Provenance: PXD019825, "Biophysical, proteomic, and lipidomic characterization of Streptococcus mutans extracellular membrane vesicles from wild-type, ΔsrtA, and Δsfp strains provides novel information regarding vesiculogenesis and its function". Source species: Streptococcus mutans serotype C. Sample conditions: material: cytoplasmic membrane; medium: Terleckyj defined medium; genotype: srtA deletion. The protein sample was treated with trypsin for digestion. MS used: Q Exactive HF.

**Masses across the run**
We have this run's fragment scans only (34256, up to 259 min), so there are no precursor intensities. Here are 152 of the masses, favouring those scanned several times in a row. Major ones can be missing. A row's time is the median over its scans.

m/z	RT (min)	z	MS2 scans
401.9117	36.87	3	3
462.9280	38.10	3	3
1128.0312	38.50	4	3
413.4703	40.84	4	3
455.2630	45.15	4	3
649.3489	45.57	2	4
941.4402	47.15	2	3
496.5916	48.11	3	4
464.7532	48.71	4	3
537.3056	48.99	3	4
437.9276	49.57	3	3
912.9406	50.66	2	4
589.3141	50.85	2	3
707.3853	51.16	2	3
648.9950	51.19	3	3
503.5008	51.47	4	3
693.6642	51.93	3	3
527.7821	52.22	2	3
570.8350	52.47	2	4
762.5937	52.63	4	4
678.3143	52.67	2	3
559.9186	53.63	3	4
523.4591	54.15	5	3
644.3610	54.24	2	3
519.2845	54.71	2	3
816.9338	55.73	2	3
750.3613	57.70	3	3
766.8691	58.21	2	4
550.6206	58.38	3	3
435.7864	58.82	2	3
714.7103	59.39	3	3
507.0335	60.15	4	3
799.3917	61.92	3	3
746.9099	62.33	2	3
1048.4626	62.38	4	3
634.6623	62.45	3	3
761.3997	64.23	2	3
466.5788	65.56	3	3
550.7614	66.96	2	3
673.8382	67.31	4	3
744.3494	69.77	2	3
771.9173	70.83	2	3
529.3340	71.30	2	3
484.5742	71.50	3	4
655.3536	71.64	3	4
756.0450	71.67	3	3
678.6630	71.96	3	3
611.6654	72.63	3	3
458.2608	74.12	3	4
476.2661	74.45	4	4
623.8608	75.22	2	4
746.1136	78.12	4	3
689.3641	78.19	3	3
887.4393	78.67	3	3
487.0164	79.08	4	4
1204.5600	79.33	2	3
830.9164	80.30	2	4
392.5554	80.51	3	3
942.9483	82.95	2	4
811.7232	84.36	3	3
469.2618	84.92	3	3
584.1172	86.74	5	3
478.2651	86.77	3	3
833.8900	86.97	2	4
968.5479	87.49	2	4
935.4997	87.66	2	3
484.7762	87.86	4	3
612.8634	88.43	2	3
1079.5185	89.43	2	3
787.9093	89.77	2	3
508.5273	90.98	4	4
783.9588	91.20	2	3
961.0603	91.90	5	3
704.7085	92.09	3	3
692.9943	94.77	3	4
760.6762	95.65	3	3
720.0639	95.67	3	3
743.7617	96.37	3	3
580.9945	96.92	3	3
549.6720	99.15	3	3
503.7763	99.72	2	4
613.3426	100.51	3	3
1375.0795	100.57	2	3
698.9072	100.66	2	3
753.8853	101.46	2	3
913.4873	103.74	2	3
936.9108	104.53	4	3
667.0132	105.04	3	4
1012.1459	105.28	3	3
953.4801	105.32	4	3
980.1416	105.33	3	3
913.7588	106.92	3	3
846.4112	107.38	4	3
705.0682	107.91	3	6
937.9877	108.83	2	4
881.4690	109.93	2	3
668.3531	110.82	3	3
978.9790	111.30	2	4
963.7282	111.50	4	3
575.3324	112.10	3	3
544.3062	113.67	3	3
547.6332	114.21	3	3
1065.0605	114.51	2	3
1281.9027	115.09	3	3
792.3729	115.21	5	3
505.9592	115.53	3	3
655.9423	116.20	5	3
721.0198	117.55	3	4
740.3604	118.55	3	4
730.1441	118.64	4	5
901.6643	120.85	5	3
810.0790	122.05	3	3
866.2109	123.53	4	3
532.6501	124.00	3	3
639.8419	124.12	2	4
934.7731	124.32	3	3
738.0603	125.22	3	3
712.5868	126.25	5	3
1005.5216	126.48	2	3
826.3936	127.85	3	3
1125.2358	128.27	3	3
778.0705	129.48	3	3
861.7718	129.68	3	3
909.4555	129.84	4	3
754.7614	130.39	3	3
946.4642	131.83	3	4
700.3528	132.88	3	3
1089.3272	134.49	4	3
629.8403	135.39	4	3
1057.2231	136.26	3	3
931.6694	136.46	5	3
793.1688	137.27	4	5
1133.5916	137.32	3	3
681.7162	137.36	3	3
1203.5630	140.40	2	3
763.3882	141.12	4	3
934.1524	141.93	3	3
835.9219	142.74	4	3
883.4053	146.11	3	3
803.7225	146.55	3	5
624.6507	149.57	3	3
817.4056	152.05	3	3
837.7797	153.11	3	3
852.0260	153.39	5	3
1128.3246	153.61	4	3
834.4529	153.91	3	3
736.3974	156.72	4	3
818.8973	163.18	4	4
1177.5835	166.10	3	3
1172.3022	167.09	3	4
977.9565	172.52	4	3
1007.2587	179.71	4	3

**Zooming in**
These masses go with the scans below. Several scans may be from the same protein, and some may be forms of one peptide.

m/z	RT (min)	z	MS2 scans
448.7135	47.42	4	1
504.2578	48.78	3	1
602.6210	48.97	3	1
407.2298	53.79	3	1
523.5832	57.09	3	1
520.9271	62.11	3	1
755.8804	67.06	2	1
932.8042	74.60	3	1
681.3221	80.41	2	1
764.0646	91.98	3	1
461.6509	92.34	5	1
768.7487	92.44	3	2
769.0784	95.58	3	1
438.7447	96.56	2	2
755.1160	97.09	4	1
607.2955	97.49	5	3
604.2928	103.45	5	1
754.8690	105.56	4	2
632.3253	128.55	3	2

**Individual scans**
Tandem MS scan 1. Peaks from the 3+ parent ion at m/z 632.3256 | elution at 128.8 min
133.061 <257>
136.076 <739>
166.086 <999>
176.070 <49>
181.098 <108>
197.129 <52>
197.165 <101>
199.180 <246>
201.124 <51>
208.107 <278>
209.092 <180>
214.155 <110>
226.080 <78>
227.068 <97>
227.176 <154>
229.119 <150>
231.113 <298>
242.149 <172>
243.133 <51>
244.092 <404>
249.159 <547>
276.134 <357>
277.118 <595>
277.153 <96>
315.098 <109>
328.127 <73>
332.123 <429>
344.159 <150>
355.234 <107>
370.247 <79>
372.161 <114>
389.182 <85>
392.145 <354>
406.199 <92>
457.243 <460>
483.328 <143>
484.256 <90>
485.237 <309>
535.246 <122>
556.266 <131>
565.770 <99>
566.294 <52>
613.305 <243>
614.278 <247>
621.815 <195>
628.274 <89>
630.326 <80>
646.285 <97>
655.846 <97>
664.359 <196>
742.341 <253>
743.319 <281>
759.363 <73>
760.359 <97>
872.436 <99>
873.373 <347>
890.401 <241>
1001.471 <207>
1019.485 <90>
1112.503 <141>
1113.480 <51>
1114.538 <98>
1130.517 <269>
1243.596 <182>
Proposed sequence: QPYIEEMKQLLIDQF, probable, 90%
Source protein: Aldehyde-alcohol dehydrogenase (adhE, A0AAX1K2M4)
Explained peaks: 166.086 y1, 389.182 b3, 760.359 b6, 1019.485 b8, 276.134 y2-H2O, 277.118 y2-NH3, 392.145 y3-NH3, 208.107 b2-H2O, 209.092 b2-NH3, 372.161 b3-NH3, 484.256 b4-H2O, 485.237 b4-NH3, 613.305 b5-H2O, 614.278 b5-NH3, 742.341 b6-H2O, 743.319 b6-NH3, 873.373 b7-H2O, 1001.471 b8-H2O, 1130.517 b9-NH3, 565.770 b9-NH3++, 1243.596 b10-NH3, 621.815 b10-H2O++, 199.180 internal LL-CO, 201.124 internal ID-CO, 214.155 internal QL-CO, 227.176 internal LL, 229.119 internal ID, 242.149 internal QL, 243.133 internal IE, 244.092 internal DQ, 249.159 internal YI-CO, 277.153 internal YI, 355.234 internal QLL, 370.247 internal KQL, 406.199 internal YIE, 483.328 internal KQLL, 136.076 imm. Y

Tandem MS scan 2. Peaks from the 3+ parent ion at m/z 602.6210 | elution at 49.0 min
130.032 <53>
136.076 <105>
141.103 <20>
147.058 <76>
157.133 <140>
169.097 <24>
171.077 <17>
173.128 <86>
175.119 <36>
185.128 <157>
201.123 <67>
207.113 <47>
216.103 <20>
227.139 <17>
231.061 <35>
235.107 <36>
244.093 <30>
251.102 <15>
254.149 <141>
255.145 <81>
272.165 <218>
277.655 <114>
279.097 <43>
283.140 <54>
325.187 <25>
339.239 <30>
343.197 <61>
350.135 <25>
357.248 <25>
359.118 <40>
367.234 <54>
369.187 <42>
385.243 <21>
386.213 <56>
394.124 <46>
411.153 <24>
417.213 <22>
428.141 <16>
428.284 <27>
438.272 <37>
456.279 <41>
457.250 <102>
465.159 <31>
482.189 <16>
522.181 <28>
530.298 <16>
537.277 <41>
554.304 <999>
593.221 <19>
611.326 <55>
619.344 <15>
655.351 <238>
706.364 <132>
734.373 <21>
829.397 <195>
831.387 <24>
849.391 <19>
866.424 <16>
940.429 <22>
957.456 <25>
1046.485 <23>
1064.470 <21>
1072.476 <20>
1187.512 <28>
Proposed sequence: LASLAYDDQC[Propionamide]TPANPR, probable, 90%
Source protein: Aldehyde-alcohol dehydrogenase (adhE, A0AAX1K2M4)
Explained peaks: 175.119 y1, 386.213 y3, 457.250 y4, 554.304 y5, 277.655 y5++, 655.351 y6, 829.397 y7, 957.456 y8, 1072.476 y9, 1187.512 y10, 185.128 b2, 272.165 b3, 385.243 b4, 456.279 b5, 619.344 b6, 734.373 b7, 849.391 b8, 255.145 y2-NH3, 369.187 y3-NH3, 537.277 y5-NH3, 940.429 y8-NH3, 254.149 b3-H2O, 367.234 b4-H2O, 438.272 b5-H2O, 831.387 b8-H2O, 157.133 a2, 357.248 a4, 428.284 a5, 141.103 internal PA-CO, 169.097 internal PA, 173.128 internal SL-CO, 201.123 internal SL, 207.113 internal AY-CO, 231.061 internal DD, 235.107 internal AY, 244.093 internal DQ, 251.102 internal YD-CO, 279.097 internal YD, 283.140 internal PAN, 343.197 internal ASLA, 350.135 internal AYD, 359.118 internal DDQ, 394.124 internal YDD, 465.159 internal AYDD, 522.181 internal YDDQ, 136.076 imm. Y

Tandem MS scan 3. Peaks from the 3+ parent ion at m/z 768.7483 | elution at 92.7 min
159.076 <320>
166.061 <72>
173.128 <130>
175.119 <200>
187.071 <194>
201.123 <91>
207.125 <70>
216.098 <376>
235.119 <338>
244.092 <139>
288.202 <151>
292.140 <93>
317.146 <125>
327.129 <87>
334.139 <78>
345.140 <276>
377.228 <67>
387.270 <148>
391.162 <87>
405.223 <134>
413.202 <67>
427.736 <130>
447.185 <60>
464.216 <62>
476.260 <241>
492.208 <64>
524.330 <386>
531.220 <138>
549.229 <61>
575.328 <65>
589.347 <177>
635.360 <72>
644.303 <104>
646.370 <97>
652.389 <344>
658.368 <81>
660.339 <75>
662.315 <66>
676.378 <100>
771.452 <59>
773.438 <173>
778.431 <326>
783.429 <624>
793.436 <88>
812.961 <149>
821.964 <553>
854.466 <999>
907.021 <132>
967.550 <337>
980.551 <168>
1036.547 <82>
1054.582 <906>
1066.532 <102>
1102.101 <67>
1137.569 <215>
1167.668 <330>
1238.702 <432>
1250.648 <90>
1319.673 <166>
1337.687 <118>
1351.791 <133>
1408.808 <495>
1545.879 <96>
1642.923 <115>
Proposed sequence: TGGEFGLPHGLAISIAMQHVIR, secure, 99%
Source protein: Aldehyde-alcohol dehydrogenase (adhE, A0AAX1K2M4)
Explained peaks: 175.119 y1, 288.202 y2, 387.270 y3, 524.330 y4, 652.389 y5, 783.429 y6, 854.466 y7, 427.736 y7++, 967.550 y8, 1054.582 y9, 1167.668 y10, 1238.702 y11, 1351.791 y12, 1408.808 y13, 1545.879 y14, 773.438 y14++, 1642.923 y15, 821.964 y15++, 907.021 y17++, 980.551 y18++, 1102.101 y21++, 159.076 b2, 216.098 b3, 345.140 b4, 492.208 b5, 549.229 b6, 662.315 b7, 1066.532 b11, 1137.569 b12, 1250.648 b13, 1337.687 b14, 635.360 y5-NH3, 575.328 y10-H2O++, 812.961 y15-H2O++, 327.129 b4-H2O, 531.220 b6-H2O, 644.303 b7-H2O, 1319.673 b14-H2O, 660.339 b14-H2O++, 317.146 a4, 464.216 a5, 173.128 internal IS-CO, 187.071 internal GE, 201.123 internal IS, 207.125 internal PH-CO, 235.119 internal PH, 244.092 internal GGE, 292.140 internal PHG, 334.139 internal GEF, 391.162 internal GGEF, 405.223 internal GLPH, 476.260 internal PHGLA, 589.347 internal PHGLAI

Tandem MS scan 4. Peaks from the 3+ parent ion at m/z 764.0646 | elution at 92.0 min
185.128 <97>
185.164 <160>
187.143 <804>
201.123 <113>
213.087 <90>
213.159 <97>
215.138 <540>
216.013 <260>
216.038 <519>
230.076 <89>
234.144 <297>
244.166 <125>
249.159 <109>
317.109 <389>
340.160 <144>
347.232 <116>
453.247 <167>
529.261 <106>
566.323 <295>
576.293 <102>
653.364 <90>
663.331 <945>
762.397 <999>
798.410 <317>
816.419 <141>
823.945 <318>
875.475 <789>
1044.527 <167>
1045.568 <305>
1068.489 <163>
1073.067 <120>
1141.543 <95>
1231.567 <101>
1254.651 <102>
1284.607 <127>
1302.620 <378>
Proposed sequence: TTHLLSYLDNSGILVSNDISK, probable, 90%
Source protein: SAM-dependent MTase RsmB/NOP-type domain-containing protein (SMU_1139c, Q8DU19)
Explained peaks: 234.144 y2, 347.232 y3, 576.293 y5, 663.331 y6, 762.397 y7, 875.475 y8, 1045.568 y10, 340.160 b3, 453.247 b4, 566.323 b5, 653.364 b6, 816.419 b7, 1044.527 b9, 1302.620 b12, 798.410 b7-H2O, 1141.543 b10-NH3, 1284.607 b12-H2O, 185.164 internal LV-CO, 201.123 internal LS, 213.159 internal LV, 230.076 internal DN, 317.109 internal DNS

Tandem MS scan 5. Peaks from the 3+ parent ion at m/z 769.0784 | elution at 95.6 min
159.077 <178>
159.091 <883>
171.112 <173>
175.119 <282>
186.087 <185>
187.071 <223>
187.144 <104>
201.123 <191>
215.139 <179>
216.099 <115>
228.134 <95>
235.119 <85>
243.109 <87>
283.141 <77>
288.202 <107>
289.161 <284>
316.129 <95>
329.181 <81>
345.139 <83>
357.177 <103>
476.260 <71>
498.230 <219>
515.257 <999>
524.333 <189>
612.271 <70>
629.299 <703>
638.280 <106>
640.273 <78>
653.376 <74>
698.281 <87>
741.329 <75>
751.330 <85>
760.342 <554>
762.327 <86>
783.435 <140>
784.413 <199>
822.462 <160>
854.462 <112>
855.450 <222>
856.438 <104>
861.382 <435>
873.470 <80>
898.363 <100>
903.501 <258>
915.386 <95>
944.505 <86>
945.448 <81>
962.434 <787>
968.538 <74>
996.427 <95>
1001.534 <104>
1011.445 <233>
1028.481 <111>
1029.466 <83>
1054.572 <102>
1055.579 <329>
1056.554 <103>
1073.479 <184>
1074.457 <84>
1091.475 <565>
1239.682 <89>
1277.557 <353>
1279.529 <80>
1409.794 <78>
Relative to scan 3, this peptide measures about 0.99 Da heavier. Recurring here: scan 3's b2, b3, b4, y1, y2 and y4. Shifted by that mass: that scan's y5 to 653.376, y6 to 784.413, y7 to 855.450, y8 to 968.538, y9 to 1055.579.
Proposed sequence: TGGEFGLPHGLAISIAMQ[Deamidated]HVIR, secure, 99%
Source protein: Aldehyde-alcohol dehydrogenase (adhE, A0AAX1K2M4)
Explained peaks: 175.119 y1, 288.202 y2, 524.333 y4, 653.376 y5, 784.413 y6, 855.450 y7, 968.538 y8, 1055.579 y9, 1239.682 y11, 1409.794 y13, 822.462 y15++, 159.077 b2, 216.099 b3, 345.139 b4, 476.260 y8-NH3++

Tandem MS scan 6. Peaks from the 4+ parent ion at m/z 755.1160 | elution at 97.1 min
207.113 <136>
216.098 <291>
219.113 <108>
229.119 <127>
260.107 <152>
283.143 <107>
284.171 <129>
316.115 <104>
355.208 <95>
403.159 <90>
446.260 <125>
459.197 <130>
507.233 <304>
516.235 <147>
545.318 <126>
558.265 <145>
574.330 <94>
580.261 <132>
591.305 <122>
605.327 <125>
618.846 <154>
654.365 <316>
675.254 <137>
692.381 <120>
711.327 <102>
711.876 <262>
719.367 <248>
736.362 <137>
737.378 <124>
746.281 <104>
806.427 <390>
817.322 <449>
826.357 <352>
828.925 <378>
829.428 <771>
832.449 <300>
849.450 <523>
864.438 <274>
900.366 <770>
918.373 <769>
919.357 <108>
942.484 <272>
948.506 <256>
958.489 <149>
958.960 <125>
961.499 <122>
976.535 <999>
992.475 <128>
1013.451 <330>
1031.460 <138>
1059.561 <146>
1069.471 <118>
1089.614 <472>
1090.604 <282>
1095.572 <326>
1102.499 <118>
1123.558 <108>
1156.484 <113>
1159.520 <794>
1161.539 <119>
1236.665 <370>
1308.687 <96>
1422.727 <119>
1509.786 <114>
Proposed sequence: ENMHYAATLAGMAFSN[Deamidated]AFLGINHSLAHK, secure, 98%
Source protein: Aldehyde-alcohol dehydrogenase (adhE, A0AAX1K2M4)
Explained peaks: 284.171 y2, 355.208 y3, 692.381 y6, 806.427 y7, 976.535 y9, 1089.614 y10, 545.318 y10++, 1236.665 y11, 618.846 y11++, 654.365 y12++, 1422.727 y13, 711.876 y13++, 1509.786 y14, 828.925 y15++, 864.438 y16++, 958.489 y18++, 675.254 b5, 746.281 b6, 817.322 b7, 918.373 b8, 1031.460 b9, 516.235 b9++, 1102.499 b10, 1159.520 b11, 580.261 b11++, 900.366 b8-H2O, 1013.451 b9-H2O, 507.233 b9-H2O++, 216.098 a2, 219.113 internal AF, 260.107 internal AGM

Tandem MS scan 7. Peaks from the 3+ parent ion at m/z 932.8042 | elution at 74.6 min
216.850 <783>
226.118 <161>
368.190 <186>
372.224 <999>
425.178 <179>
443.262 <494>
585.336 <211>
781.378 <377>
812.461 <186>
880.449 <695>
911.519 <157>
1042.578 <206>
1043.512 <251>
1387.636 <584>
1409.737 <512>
Proposed sequence: SAEHVSGLVYSQEPAAQMVVQAAAPQK, probable, 90%
Source protein: SAM-dependent MTase RsmB/NOP-type domain-containing protein (SMU_1139c, Q8DU19)
Explained peaks: 372.224 y3, 443.262 y4, 585.336 y6, 812.461 y8, 911.519 y9, 1042.578 y10, 1409.737 y14, 425.178 b4, 781.378 b8, 880.449 b9, 1043.512 b10, 1387.636 b13, 226.118 internal PQ, 368.190 internal PAAQ

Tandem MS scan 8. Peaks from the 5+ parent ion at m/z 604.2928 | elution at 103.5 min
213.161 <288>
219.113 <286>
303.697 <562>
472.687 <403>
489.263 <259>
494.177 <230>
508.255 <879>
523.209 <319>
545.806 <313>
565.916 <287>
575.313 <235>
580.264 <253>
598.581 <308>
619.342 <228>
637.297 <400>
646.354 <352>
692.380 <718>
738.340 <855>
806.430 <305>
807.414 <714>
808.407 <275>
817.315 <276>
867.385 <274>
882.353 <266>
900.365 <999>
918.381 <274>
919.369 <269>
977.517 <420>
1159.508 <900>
The same neutral mass as scan 6, at another charge, but 6 min later. A modification may sit on another residue here, which would move the fragments between the two sites. Shared peaks include that scan's b8, b11, b11++ and y6.
Proposed sequence: ENMHYAATLAGMAFSNAFLGIN[Deamidated]HSLAHK, probable, 85%
Source protein: Aldehyde-alcohol dehydrogenase (adhE, A0AAX1K2M4)
Explained peaks: 692.380 y6, 807.414 y7, 977.517 y9, 489.263 y9++, 545.806 y10++, 619.342 y11++, 918.381 b8, 1159.508 b11, 580.264 b11++, 646.354 y12-NH3++, 494.177 b4-H2O, 900.365 b8-H2O, 219.113 internal AF

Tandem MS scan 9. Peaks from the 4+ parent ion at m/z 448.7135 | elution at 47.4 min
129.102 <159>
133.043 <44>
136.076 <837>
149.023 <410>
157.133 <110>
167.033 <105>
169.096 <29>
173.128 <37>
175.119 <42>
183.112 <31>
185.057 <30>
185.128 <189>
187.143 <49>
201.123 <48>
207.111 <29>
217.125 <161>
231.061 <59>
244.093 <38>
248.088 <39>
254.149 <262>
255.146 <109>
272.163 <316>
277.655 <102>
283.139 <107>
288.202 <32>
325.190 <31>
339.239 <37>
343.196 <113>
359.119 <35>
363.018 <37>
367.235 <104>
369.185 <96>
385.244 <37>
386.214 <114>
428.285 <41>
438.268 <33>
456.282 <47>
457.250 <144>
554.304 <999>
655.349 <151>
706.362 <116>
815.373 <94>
Relative to scan 2, the neutral mass is about 14.02 Da lighter. Shared peaks include scan 2's b4, b5, y1, y3, y4, y5, y5++ and y6. Moved by the same mass: that scan's y7 to 815.373.
Proposed sequence: LASLAYDDQC[Carbamidomethyl]TPANPR, secure, 99%
Source protein: Aldehyde-alcohol dehydrogenase (adhE, A0AAX1K2M4)
Explained peaks: 175.119 y1, 386.214 y3, 457.250 y4, 554.304 y5, 277.655 y5++, 655.349 y6, 815.373 y7, 185.128 b2, 272.163 b3, 385.244 b4, 456.282 b5, 255.146 y2-NH3, 369.185 y3-NH3, 254.149 b3-H2O, 367.235 b4-H2O, 438.268 b5-H2O, 157.133 a2, 428.285 a5, 169.096 internal PA, 173.128 internal SL-CO, 183.112 internal SL-H2O, 201.123 internal SL, 231.061 internal DD, 244.093 internal DQ, 283.139 internal PAN, 343.196 internal ASLA, 359.119 internal DDQ, 133.043 imm. C(cam), 136.076 imm. Y

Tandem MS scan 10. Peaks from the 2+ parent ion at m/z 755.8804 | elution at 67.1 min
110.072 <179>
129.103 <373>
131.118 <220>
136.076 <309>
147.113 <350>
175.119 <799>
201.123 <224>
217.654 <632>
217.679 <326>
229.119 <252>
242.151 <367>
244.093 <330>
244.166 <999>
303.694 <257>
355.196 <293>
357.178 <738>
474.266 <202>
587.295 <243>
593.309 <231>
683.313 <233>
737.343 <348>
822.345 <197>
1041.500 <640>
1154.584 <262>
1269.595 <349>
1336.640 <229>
Proposed sequence: IDQLM[Oxidation]HAVDVEPK, secure, 99%
Source protein: Aldehyde-alcohol dehydrogenase (adhE, A0AAX1K2M4)
Explained peaks: 147.113 y1, 244.166 y2, 587.295 y5, 1041.500 y9, 1154.584 y10, 229.119 b2, 357.178 b3, 129.103 y1-H2O, 355.196 y3-H2O, 737.343 b6-NH3, 201.123 a2, 242.151 internal QL, 244.093 internal DQ, 110.072 imm. H

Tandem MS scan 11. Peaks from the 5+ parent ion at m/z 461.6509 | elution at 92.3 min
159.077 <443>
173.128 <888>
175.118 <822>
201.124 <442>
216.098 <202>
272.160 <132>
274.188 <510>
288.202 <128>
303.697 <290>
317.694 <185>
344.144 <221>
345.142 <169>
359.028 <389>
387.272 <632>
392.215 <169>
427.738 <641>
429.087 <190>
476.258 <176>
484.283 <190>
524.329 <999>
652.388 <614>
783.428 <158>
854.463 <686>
The same neutral mass as scan 3, at another charge and at about the same time. Recurring here: scan 3's y1, y2, y3, y4, y5, y6, y7 and y7++.
Proposed sequence: TGGEFGLPHGLAISIAMQHVIR, secure, 99%
Source protein: Aldehyde-alcohol dehydrogenase (adhE, A0AAX1K2M4)
Explained peaks: 175.118 y1, 288.202 y2, 387.272 y3, 524.329 y4, 652.388 y5, 783.428 y6, 392.215 y6++, 854.463 y7, 427.738 y7++, 484.283 y8++, 159.077 b2, 216.098 b3, 345.142 b4, 173.128 internal IS-CO, 201.124 internal IS, 272.160 internal AIS, 476.258 internal PHGLA

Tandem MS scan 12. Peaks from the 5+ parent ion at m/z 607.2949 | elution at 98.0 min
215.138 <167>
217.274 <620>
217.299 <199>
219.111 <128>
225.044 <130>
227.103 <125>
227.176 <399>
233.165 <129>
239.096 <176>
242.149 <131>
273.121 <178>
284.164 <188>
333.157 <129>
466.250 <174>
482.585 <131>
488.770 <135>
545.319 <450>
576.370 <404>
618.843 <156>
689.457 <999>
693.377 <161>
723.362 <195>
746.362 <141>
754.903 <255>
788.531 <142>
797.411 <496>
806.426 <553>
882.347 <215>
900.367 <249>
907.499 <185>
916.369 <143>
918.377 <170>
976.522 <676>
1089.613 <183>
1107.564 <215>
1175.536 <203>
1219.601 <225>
Relative to scan 6, this peptide measures about 15.00 Da heavier. The peaks in common include scan 6's b8, y7, y9, y10, y10++ and y11++.
Proposed sequence: ENMHYAATLAGM[Oxidation]AFSNAFLGINHSLAHK, uncertain, 60%
Source protein: Aldehyde-alcohol dehydrogenase (adhE, A0AAX1K2M4), if the peptide is right
Explained peaks: 806.426 y7, 976.522 y9, 488.770 y9++, 1089.613 y10, 545.319 y10++, 618.843 y11++, 754.903 y14++, 918.377 b8, 900.367 b8-H2O, 242.149 internal LAG, 273.121 internal SNA, 333.157 internal NAF

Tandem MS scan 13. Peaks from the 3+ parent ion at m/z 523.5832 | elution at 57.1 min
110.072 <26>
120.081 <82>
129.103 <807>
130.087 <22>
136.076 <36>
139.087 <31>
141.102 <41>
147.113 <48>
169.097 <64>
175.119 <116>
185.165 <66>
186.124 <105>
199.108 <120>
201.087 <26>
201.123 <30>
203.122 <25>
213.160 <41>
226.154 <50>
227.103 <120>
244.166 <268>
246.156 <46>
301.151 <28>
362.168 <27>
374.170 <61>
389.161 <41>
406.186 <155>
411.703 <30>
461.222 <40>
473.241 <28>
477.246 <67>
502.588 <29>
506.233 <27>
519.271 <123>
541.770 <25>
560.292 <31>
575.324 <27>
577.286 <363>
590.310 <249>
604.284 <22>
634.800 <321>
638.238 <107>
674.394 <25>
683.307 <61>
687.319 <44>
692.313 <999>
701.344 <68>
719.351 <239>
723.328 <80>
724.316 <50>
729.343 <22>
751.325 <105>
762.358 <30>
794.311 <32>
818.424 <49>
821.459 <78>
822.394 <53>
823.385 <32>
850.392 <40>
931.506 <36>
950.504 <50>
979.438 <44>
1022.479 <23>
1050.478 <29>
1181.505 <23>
Proposed sequence: GKDDAELVEALC[Carbamidomethyl]AR with a sodium ion in place of a proton (+21.982 Da) (unlocalised), probable, 90%
Source protein: Aldehyde-alcohol dehydrogenase (adhE, A0AAX1K2M4)
Explained peaks: 175.119 y1, 246.156 y2, 406.186 y3, 519.271 y4, 590.310 y5, 719.351 y6, 818.424 y7, 931.506 y8, 541.770 y9++, 577.286 y10++, 634.800 y11++, 692.313 y12++, 186.124 b2, 301.151 b3, 638.238 b6, 751.325 b7, 850.392 b8, 979.438 b9, 1050.478 b10, 389.161 y3-NH3, 701.344 y6-H2O, 683.307 y12-H2O++, 169.097 b2-NH3, 723.328 a7, 822.394 a8, 1022.479 a10, 185.165 internal LV-CO, 201.087 internal EA, 213.160 internal LV

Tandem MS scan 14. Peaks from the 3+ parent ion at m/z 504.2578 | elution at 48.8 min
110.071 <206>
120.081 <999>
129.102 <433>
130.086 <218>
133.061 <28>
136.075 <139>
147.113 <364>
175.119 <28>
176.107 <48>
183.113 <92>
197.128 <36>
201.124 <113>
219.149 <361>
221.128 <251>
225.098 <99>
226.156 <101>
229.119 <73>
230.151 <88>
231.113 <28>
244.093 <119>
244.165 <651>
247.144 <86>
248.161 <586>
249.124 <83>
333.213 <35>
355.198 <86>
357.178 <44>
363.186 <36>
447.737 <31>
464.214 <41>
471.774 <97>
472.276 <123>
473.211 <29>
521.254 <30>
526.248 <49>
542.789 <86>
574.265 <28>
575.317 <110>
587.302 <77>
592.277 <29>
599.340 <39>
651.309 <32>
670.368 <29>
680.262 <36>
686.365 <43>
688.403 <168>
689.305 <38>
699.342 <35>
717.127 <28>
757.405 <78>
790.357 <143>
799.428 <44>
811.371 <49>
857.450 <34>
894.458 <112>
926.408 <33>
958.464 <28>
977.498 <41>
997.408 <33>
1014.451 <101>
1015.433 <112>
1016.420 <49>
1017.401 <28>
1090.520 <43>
Same neutral mass as scan 10, at another charge, but 18 min earlier. The peaks in common include that scan's b2, b3, y1, y2 and y5.
Proposed sequence: IDQLM[Oxidation]HAVDVEPK, secure, 99%
Source protein: Aldehyde-alcohol dehydrogenase (adhE, A0AAX1K2M4)
Explained peaks: 147.113 y1, 244.165 y2, 472.276 y4, 587.302 y5, 686.365 y6, 757.405 y7, 894.458 y8, 447.737 y8++, 521.254 y9++, 699.342 y12++, 229.119 b2, 357.178 b3, 129.102 y1-H2O, 130.086 y1-NH3, 226.156 y2-H2O, 355.198 y3-H2O, 977.498 y9-CH4SO, 201.124 a2, 110.071 imm. H
Probable co-eluting peptide: VFTFSHTYYDTK [z=3] - 247.144 b2, 248.161 y2, 363.186 y3, 526.248 y4, 790.357 y6, 1014.451 y8

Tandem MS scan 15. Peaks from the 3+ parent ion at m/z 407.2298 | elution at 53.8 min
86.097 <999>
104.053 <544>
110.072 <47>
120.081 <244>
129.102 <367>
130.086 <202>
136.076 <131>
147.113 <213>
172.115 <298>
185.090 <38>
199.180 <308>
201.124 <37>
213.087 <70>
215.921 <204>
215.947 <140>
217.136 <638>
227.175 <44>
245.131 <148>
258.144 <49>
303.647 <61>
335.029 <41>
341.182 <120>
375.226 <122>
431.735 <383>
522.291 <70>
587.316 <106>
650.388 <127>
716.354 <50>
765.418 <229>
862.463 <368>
Proposed sequence: MLLPDKFVEK, secure, 99%
Source protein: SAM-dependent MTase RsmB/NOP-type domain-containing protein (SMU_1139c, Q8DU19)
Explained peaks: 147.113 y1, 375.226 y3, 522.291 y4, 650.388 y5, 765.418 y6, 862.463 y7, 431.735 y7++, 245.131 b2, 129.102 y1-H2O, 130.086 y1-NH3, 258.144 y2-H2O, 341.182 b6-NH3++, 217.136 a2, 185.090 internal PD-CO, 199.180 internal LL-CO, 213.087 internal PD, 227.175 internal LL, 587.316 internal PDKFV, 86.097 imm. L/I, 104.053 imm. M, 120.081 imm. F

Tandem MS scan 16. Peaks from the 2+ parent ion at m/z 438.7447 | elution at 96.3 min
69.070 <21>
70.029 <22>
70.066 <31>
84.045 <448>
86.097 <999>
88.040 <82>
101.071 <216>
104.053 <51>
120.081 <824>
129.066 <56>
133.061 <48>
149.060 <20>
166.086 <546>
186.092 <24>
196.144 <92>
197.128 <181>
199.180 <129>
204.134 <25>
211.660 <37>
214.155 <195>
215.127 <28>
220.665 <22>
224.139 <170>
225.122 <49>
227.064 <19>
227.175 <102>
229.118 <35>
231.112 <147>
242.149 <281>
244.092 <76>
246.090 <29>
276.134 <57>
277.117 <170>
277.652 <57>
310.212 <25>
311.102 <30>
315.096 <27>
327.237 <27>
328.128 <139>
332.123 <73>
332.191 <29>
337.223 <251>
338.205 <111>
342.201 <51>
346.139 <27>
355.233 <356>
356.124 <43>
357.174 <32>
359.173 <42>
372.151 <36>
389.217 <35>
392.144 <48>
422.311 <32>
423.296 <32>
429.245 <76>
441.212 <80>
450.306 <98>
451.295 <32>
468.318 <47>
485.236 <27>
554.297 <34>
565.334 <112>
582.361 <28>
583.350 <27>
Proposed sequence: QLLIDQF, secure, 98%
Source protein: Aldehyde-alcohol dehydrogenase (adhE, A0AAX1K2M4)
Explained peaks: 166.086 y1, 242.149 b2, 355.233 b3, 468.318 b4, 583.350 b5, 276.134 y2-H2O, 277.117 y2-NH3, 392.144 y3-NH3, 224.139 b2-H2O, 225.122 b2-NH3, 337.223 b3-H2O, 338.205 b3-NH3, 450.306 b4-H2O, 451.295 b4-NH3, 565.334 b5-H2O, 101.071 a1, 214.155 a2, 327.237 a3, 199.180 internal LL-CO, 227.175 internal LL, 229.118 internal ID, 244.092 internal DQ, 342.201 internal LID, 357.174 internal IDQ, 84.045 imm. Q-NH3, 86.097 imm. L/I, 88.040 imm. D, 120.081 imm. F

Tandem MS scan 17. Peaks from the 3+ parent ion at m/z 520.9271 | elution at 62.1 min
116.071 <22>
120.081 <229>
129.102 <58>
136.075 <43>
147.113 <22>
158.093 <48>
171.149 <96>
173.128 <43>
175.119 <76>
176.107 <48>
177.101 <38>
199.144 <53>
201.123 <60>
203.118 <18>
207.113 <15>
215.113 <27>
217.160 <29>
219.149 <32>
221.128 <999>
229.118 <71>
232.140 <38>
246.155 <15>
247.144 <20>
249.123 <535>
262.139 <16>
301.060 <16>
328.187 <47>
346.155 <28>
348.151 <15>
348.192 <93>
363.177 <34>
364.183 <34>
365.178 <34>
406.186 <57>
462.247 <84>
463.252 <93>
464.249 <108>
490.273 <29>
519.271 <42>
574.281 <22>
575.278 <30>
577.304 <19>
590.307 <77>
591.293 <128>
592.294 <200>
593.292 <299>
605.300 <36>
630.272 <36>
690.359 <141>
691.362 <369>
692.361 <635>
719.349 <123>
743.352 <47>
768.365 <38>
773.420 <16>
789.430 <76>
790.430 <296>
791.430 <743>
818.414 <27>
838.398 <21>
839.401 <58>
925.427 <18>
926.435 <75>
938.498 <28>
Proposed sequence: GKDDAE[Methyl]LVEALC[Carbamidomethyl]AR, outside chance, 20%; else GKD[Methyl]DAELVEALC[Carbamidomethyl]AR, outside chance, 10%; else GKDD[Methyl]AELVEALC[Carbamidomethyl]AR, outside chance, 10%
Localization is not certain.
Source protein: Aldehyde-alcohol dehydrogenase (adhE, A0AAX1K2M4), if the peptide is right
Explained peaks, assuming the first: 175.119 y1, 246.155 y2, 406.186 y3, 519.271 y4, 590.307 y5, 719.349 y6, 818.414 y7, 630.272 b6, 743.352 b7, 158.093 y1-NH3, 363.177 b7-H2O++

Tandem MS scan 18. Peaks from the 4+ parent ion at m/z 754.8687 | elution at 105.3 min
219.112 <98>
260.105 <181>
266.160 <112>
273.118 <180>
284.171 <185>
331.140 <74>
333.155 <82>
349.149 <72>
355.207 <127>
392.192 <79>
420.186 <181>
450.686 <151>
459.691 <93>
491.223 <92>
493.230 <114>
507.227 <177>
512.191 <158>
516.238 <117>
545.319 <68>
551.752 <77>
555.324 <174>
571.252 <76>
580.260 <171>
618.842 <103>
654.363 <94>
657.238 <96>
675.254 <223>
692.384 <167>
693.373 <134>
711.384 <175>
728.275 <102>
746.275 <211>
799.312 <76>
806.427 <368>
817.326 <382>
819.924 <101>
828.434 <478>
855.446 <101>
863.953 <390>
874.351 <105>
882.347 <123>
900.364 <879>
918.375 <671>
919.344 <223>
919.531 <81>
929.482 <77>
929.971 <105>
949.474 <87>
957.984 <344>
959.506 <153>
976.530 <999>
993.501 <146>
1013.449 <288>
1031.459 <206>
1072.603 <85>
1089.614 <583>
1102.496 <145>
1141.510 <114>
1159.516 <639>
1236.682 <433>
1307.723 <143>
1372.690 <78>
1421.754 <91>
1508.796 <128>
Against scan 8, the neutral mass is about 0.98 Da lighter. Shared peaks include that scan's b8, b11, b11++ and y6. Shifted by that mass, divided by the ion's charge: scan 8's y7 to 806.427, y9 to 976.530, y11++ to 618.842.
Proposed sequence: ENMHYAATLAGMAFSNAFLGINHSLAHK, secure, 99%
Source protein: Aldehyde-alcohol dehydrogenase (adhE, A0AAX1K2M4)
Explained peaks: 284.171 y2, 355.207 y3, 555.324 y5, 692.384 y6, 806.427 y7, 976.530 y9, 1089.614 y10, 1236.682 y11, 618.842 y11++, 1307.723 y12, 654.363 y12++, 1421.754 y13, 711.384 y13++, 1508.796 y14, 828.434 y15++, 863.953 y16++, 929.482 y17++, 957.984 y18++, 993.501 y19++, 512.191 b4, 675.254 b5, 817.326 b7, 918.375 b8, 459.691 b8++, 1031.459 b9, 516.238 b9++, 1102.496 b10, 551.752 b10++, 1159.516 b11, 580.260 b11++, 266.160 y2-H2O, 959.506 y9-NH3, 819.924 y15-NH3++, 855.446 y16-NH3++, 949.474 y18-NH3++, 657.238 b5-H2O, 728.275 b6-H2O, 799.312 b7-H2O, 900.364 b8-H2O, 450.686 b8-H2O++, 1013.449 b9-H2O, 507.227 b9-H2O++, 1141.510 b11-H2O, 571.252 b11-H2O++, 219.112 internal AF, 260.105 internal AGM, 273.118 internal SNA, 331.140 internal AGMA, 333.155 internal NAF, 349.149 internal FSN, 420.186 internal AFSN

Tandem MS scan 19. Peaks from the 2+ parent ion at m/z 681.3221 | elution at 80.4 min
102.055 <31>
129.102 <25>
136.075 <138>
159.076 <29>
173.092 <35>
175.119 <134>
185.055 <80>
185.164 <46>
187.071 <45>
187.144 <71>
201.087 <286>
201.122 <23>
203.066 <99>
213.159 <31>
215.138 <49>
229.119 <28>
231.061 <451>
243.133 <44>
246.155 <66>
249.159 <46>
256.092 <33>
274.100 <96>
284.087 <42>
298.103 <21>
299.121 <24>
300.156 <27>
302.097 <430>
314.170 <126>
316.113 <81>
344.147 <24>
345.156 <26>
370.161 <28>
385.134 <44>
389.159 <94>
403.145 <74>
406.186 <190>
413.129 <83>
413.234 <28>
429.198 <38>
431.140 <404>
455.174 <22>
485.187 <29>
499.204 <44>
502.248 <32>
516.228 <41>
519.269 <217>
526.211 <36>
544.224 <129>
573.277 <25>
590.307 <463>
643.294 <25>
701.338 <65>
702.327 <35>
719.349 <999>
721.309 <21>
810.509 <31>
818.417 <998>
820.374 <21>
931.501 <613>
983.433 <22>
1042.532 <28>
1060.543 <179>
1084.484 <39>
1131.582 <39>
Against scan 13, the neutral mass is about 207.10 Da lighter. The peaks in common include that scan's y1, y2, y3, y4, y5, y6, y7 and y8. Shifted by that mass: scan 13's b6 to 431.140 (b4 here), b7 to 544.224 (b5 here), b8 to 643.294 (b6 here).
Proposed sequence: DDAELVEALC[Carbamidomethyl]AR, secure, 99%
Source protein: Aldehyde-alcohol dehydrogenase (adhE, A0AAX1K2M4)
Explained peaks: 175.119 y1, 246.155 y2, 406.186 y3, 519.269 y4, 590.307 y5, 719.349 y6, 818.417 y7, 931.501 y8, 1060.543 y9, 1131.582 y10, 231.061 b2, 302.097 b3, 431.140 b4, 544.224 b5, 643.294 b6, 389.159 y3-NH3, 502.248 y4-NH3, 573.277 y5-NH3, 701.338 y6-H2O, 702.327 y6-NH3, 1042.532 y9-H2O, 284.087 b3-H2O, 413.129 b4-H2O, 526.211 b5-H2O, 203.066 a2, 274.100 a3, 403.145 a4, 516.228 a5, 159.076 internal DA-CO, 173.092 internal AE-CO, 185.164 internal LV-CO, 187.071 internal DA, 201.087 internal AE, 201.122 internal VE-CO, 213.159 internal LV, 215.138 internal EL-CO, 229.119 internal VE, 243.133 internal EL, 298.103 internal DAE-H2O, 300.156 internal VEA, 314.170 internal AEL, 316.113 internal DAE, 345.156 internal ALC[Carbamidomethyl], 429.198 internal DAEL, 102.055 imm. E

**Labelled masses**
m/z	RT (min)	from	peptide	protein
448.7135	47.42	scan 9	LASLAYDDQC[Carbamidomethyl]TPANPR	adhE
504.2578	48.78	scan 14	IDQLM[Oxidation]HAVDVEPK	adhE
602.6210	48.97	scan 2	LASLAYDDQC[Propionamide]TPANPR	adhE
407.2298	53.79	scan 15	MLLPDKFVEK	SAM-dependent MTase RsmB/NOP-type domain-containing protein (Q8DU19)
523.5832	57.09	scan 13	GKDDAELVEALC[Carbamidomethyl]AR and a sodium ion in place of a proton (+21.982 Da), position not fixed by the fragments	adhE
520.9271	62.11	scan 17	GKDDAE[Methyl]LVEALC[Carbamidomethyl]AR (only a guess)	adhE, if the peptide is right
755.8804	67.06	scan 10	IDQLM[Oxidation]HAVDVEPK	adhE
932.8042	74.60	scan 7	SAEHVSGLVYSQEPAAQMVVQAAAPQK	SAM-dependent MTase RsmB/NOP-type domain-containing protein (Q8DU19)
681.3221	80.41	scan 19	DDAELVEALC[Carbamidomethyl]AR	adhE
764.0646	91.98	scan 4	TTHLLSYLDNSGILVSNDISK	SAM-dependent MTase RsmB/NOP-type domain-containing protein (Q8DU19)
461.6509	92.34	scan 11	TGGEFGLPHGLAISIAMQHVIR	adhE
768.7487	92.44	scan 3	TGGEFGLPHGLAISIAMQHVIR	adhE
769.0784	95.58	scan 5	TGGEFGLPHGLAISIAMQ[Deamidated]HVIR	adhE
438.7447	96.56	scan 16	QLLIDQF	adhE
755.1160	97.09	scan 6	ENMHYAATLAGMAFSN[Deamidated]AFLGINHSLAHK	adhE
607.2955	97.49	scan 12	ENMHYAATLAGM[Oxidation]AFSNAFLGINHSLAHK (uncertain)	adhE, if the peptide is right
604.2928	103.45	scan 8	ENMHYAATLAGMAFSNAFLGIN[Deamidated]HSLAHK	adhE
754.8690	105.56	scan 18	ENMHYAATLAGMAFSNAFLGINHSLAHK	adhE
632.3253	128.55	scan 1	QPYIEEMKQLLIDQF	adhE

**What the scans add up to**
- Scans 1, 2, 3, 5, 6, 8, 9, 10, 11, 13, 14, 16, 18 and 19: 8 peptides of Aldehyde-alcohol dehydrogenase (adhE, A0AAX1K2M4). These scans cover residues 730-779, 815-841 and 859-889 of its 889 residues. Scans 12 and 17 may belong here too.
- Scans 4, 7 and 15: 3 peptides of SAM-dependent MTase RsmB/NOP-type domain-containing protein (SMU_1139c, Q8DU19). These scans cover residues 1-10, 65-91 and 106-126 of its 436 residues.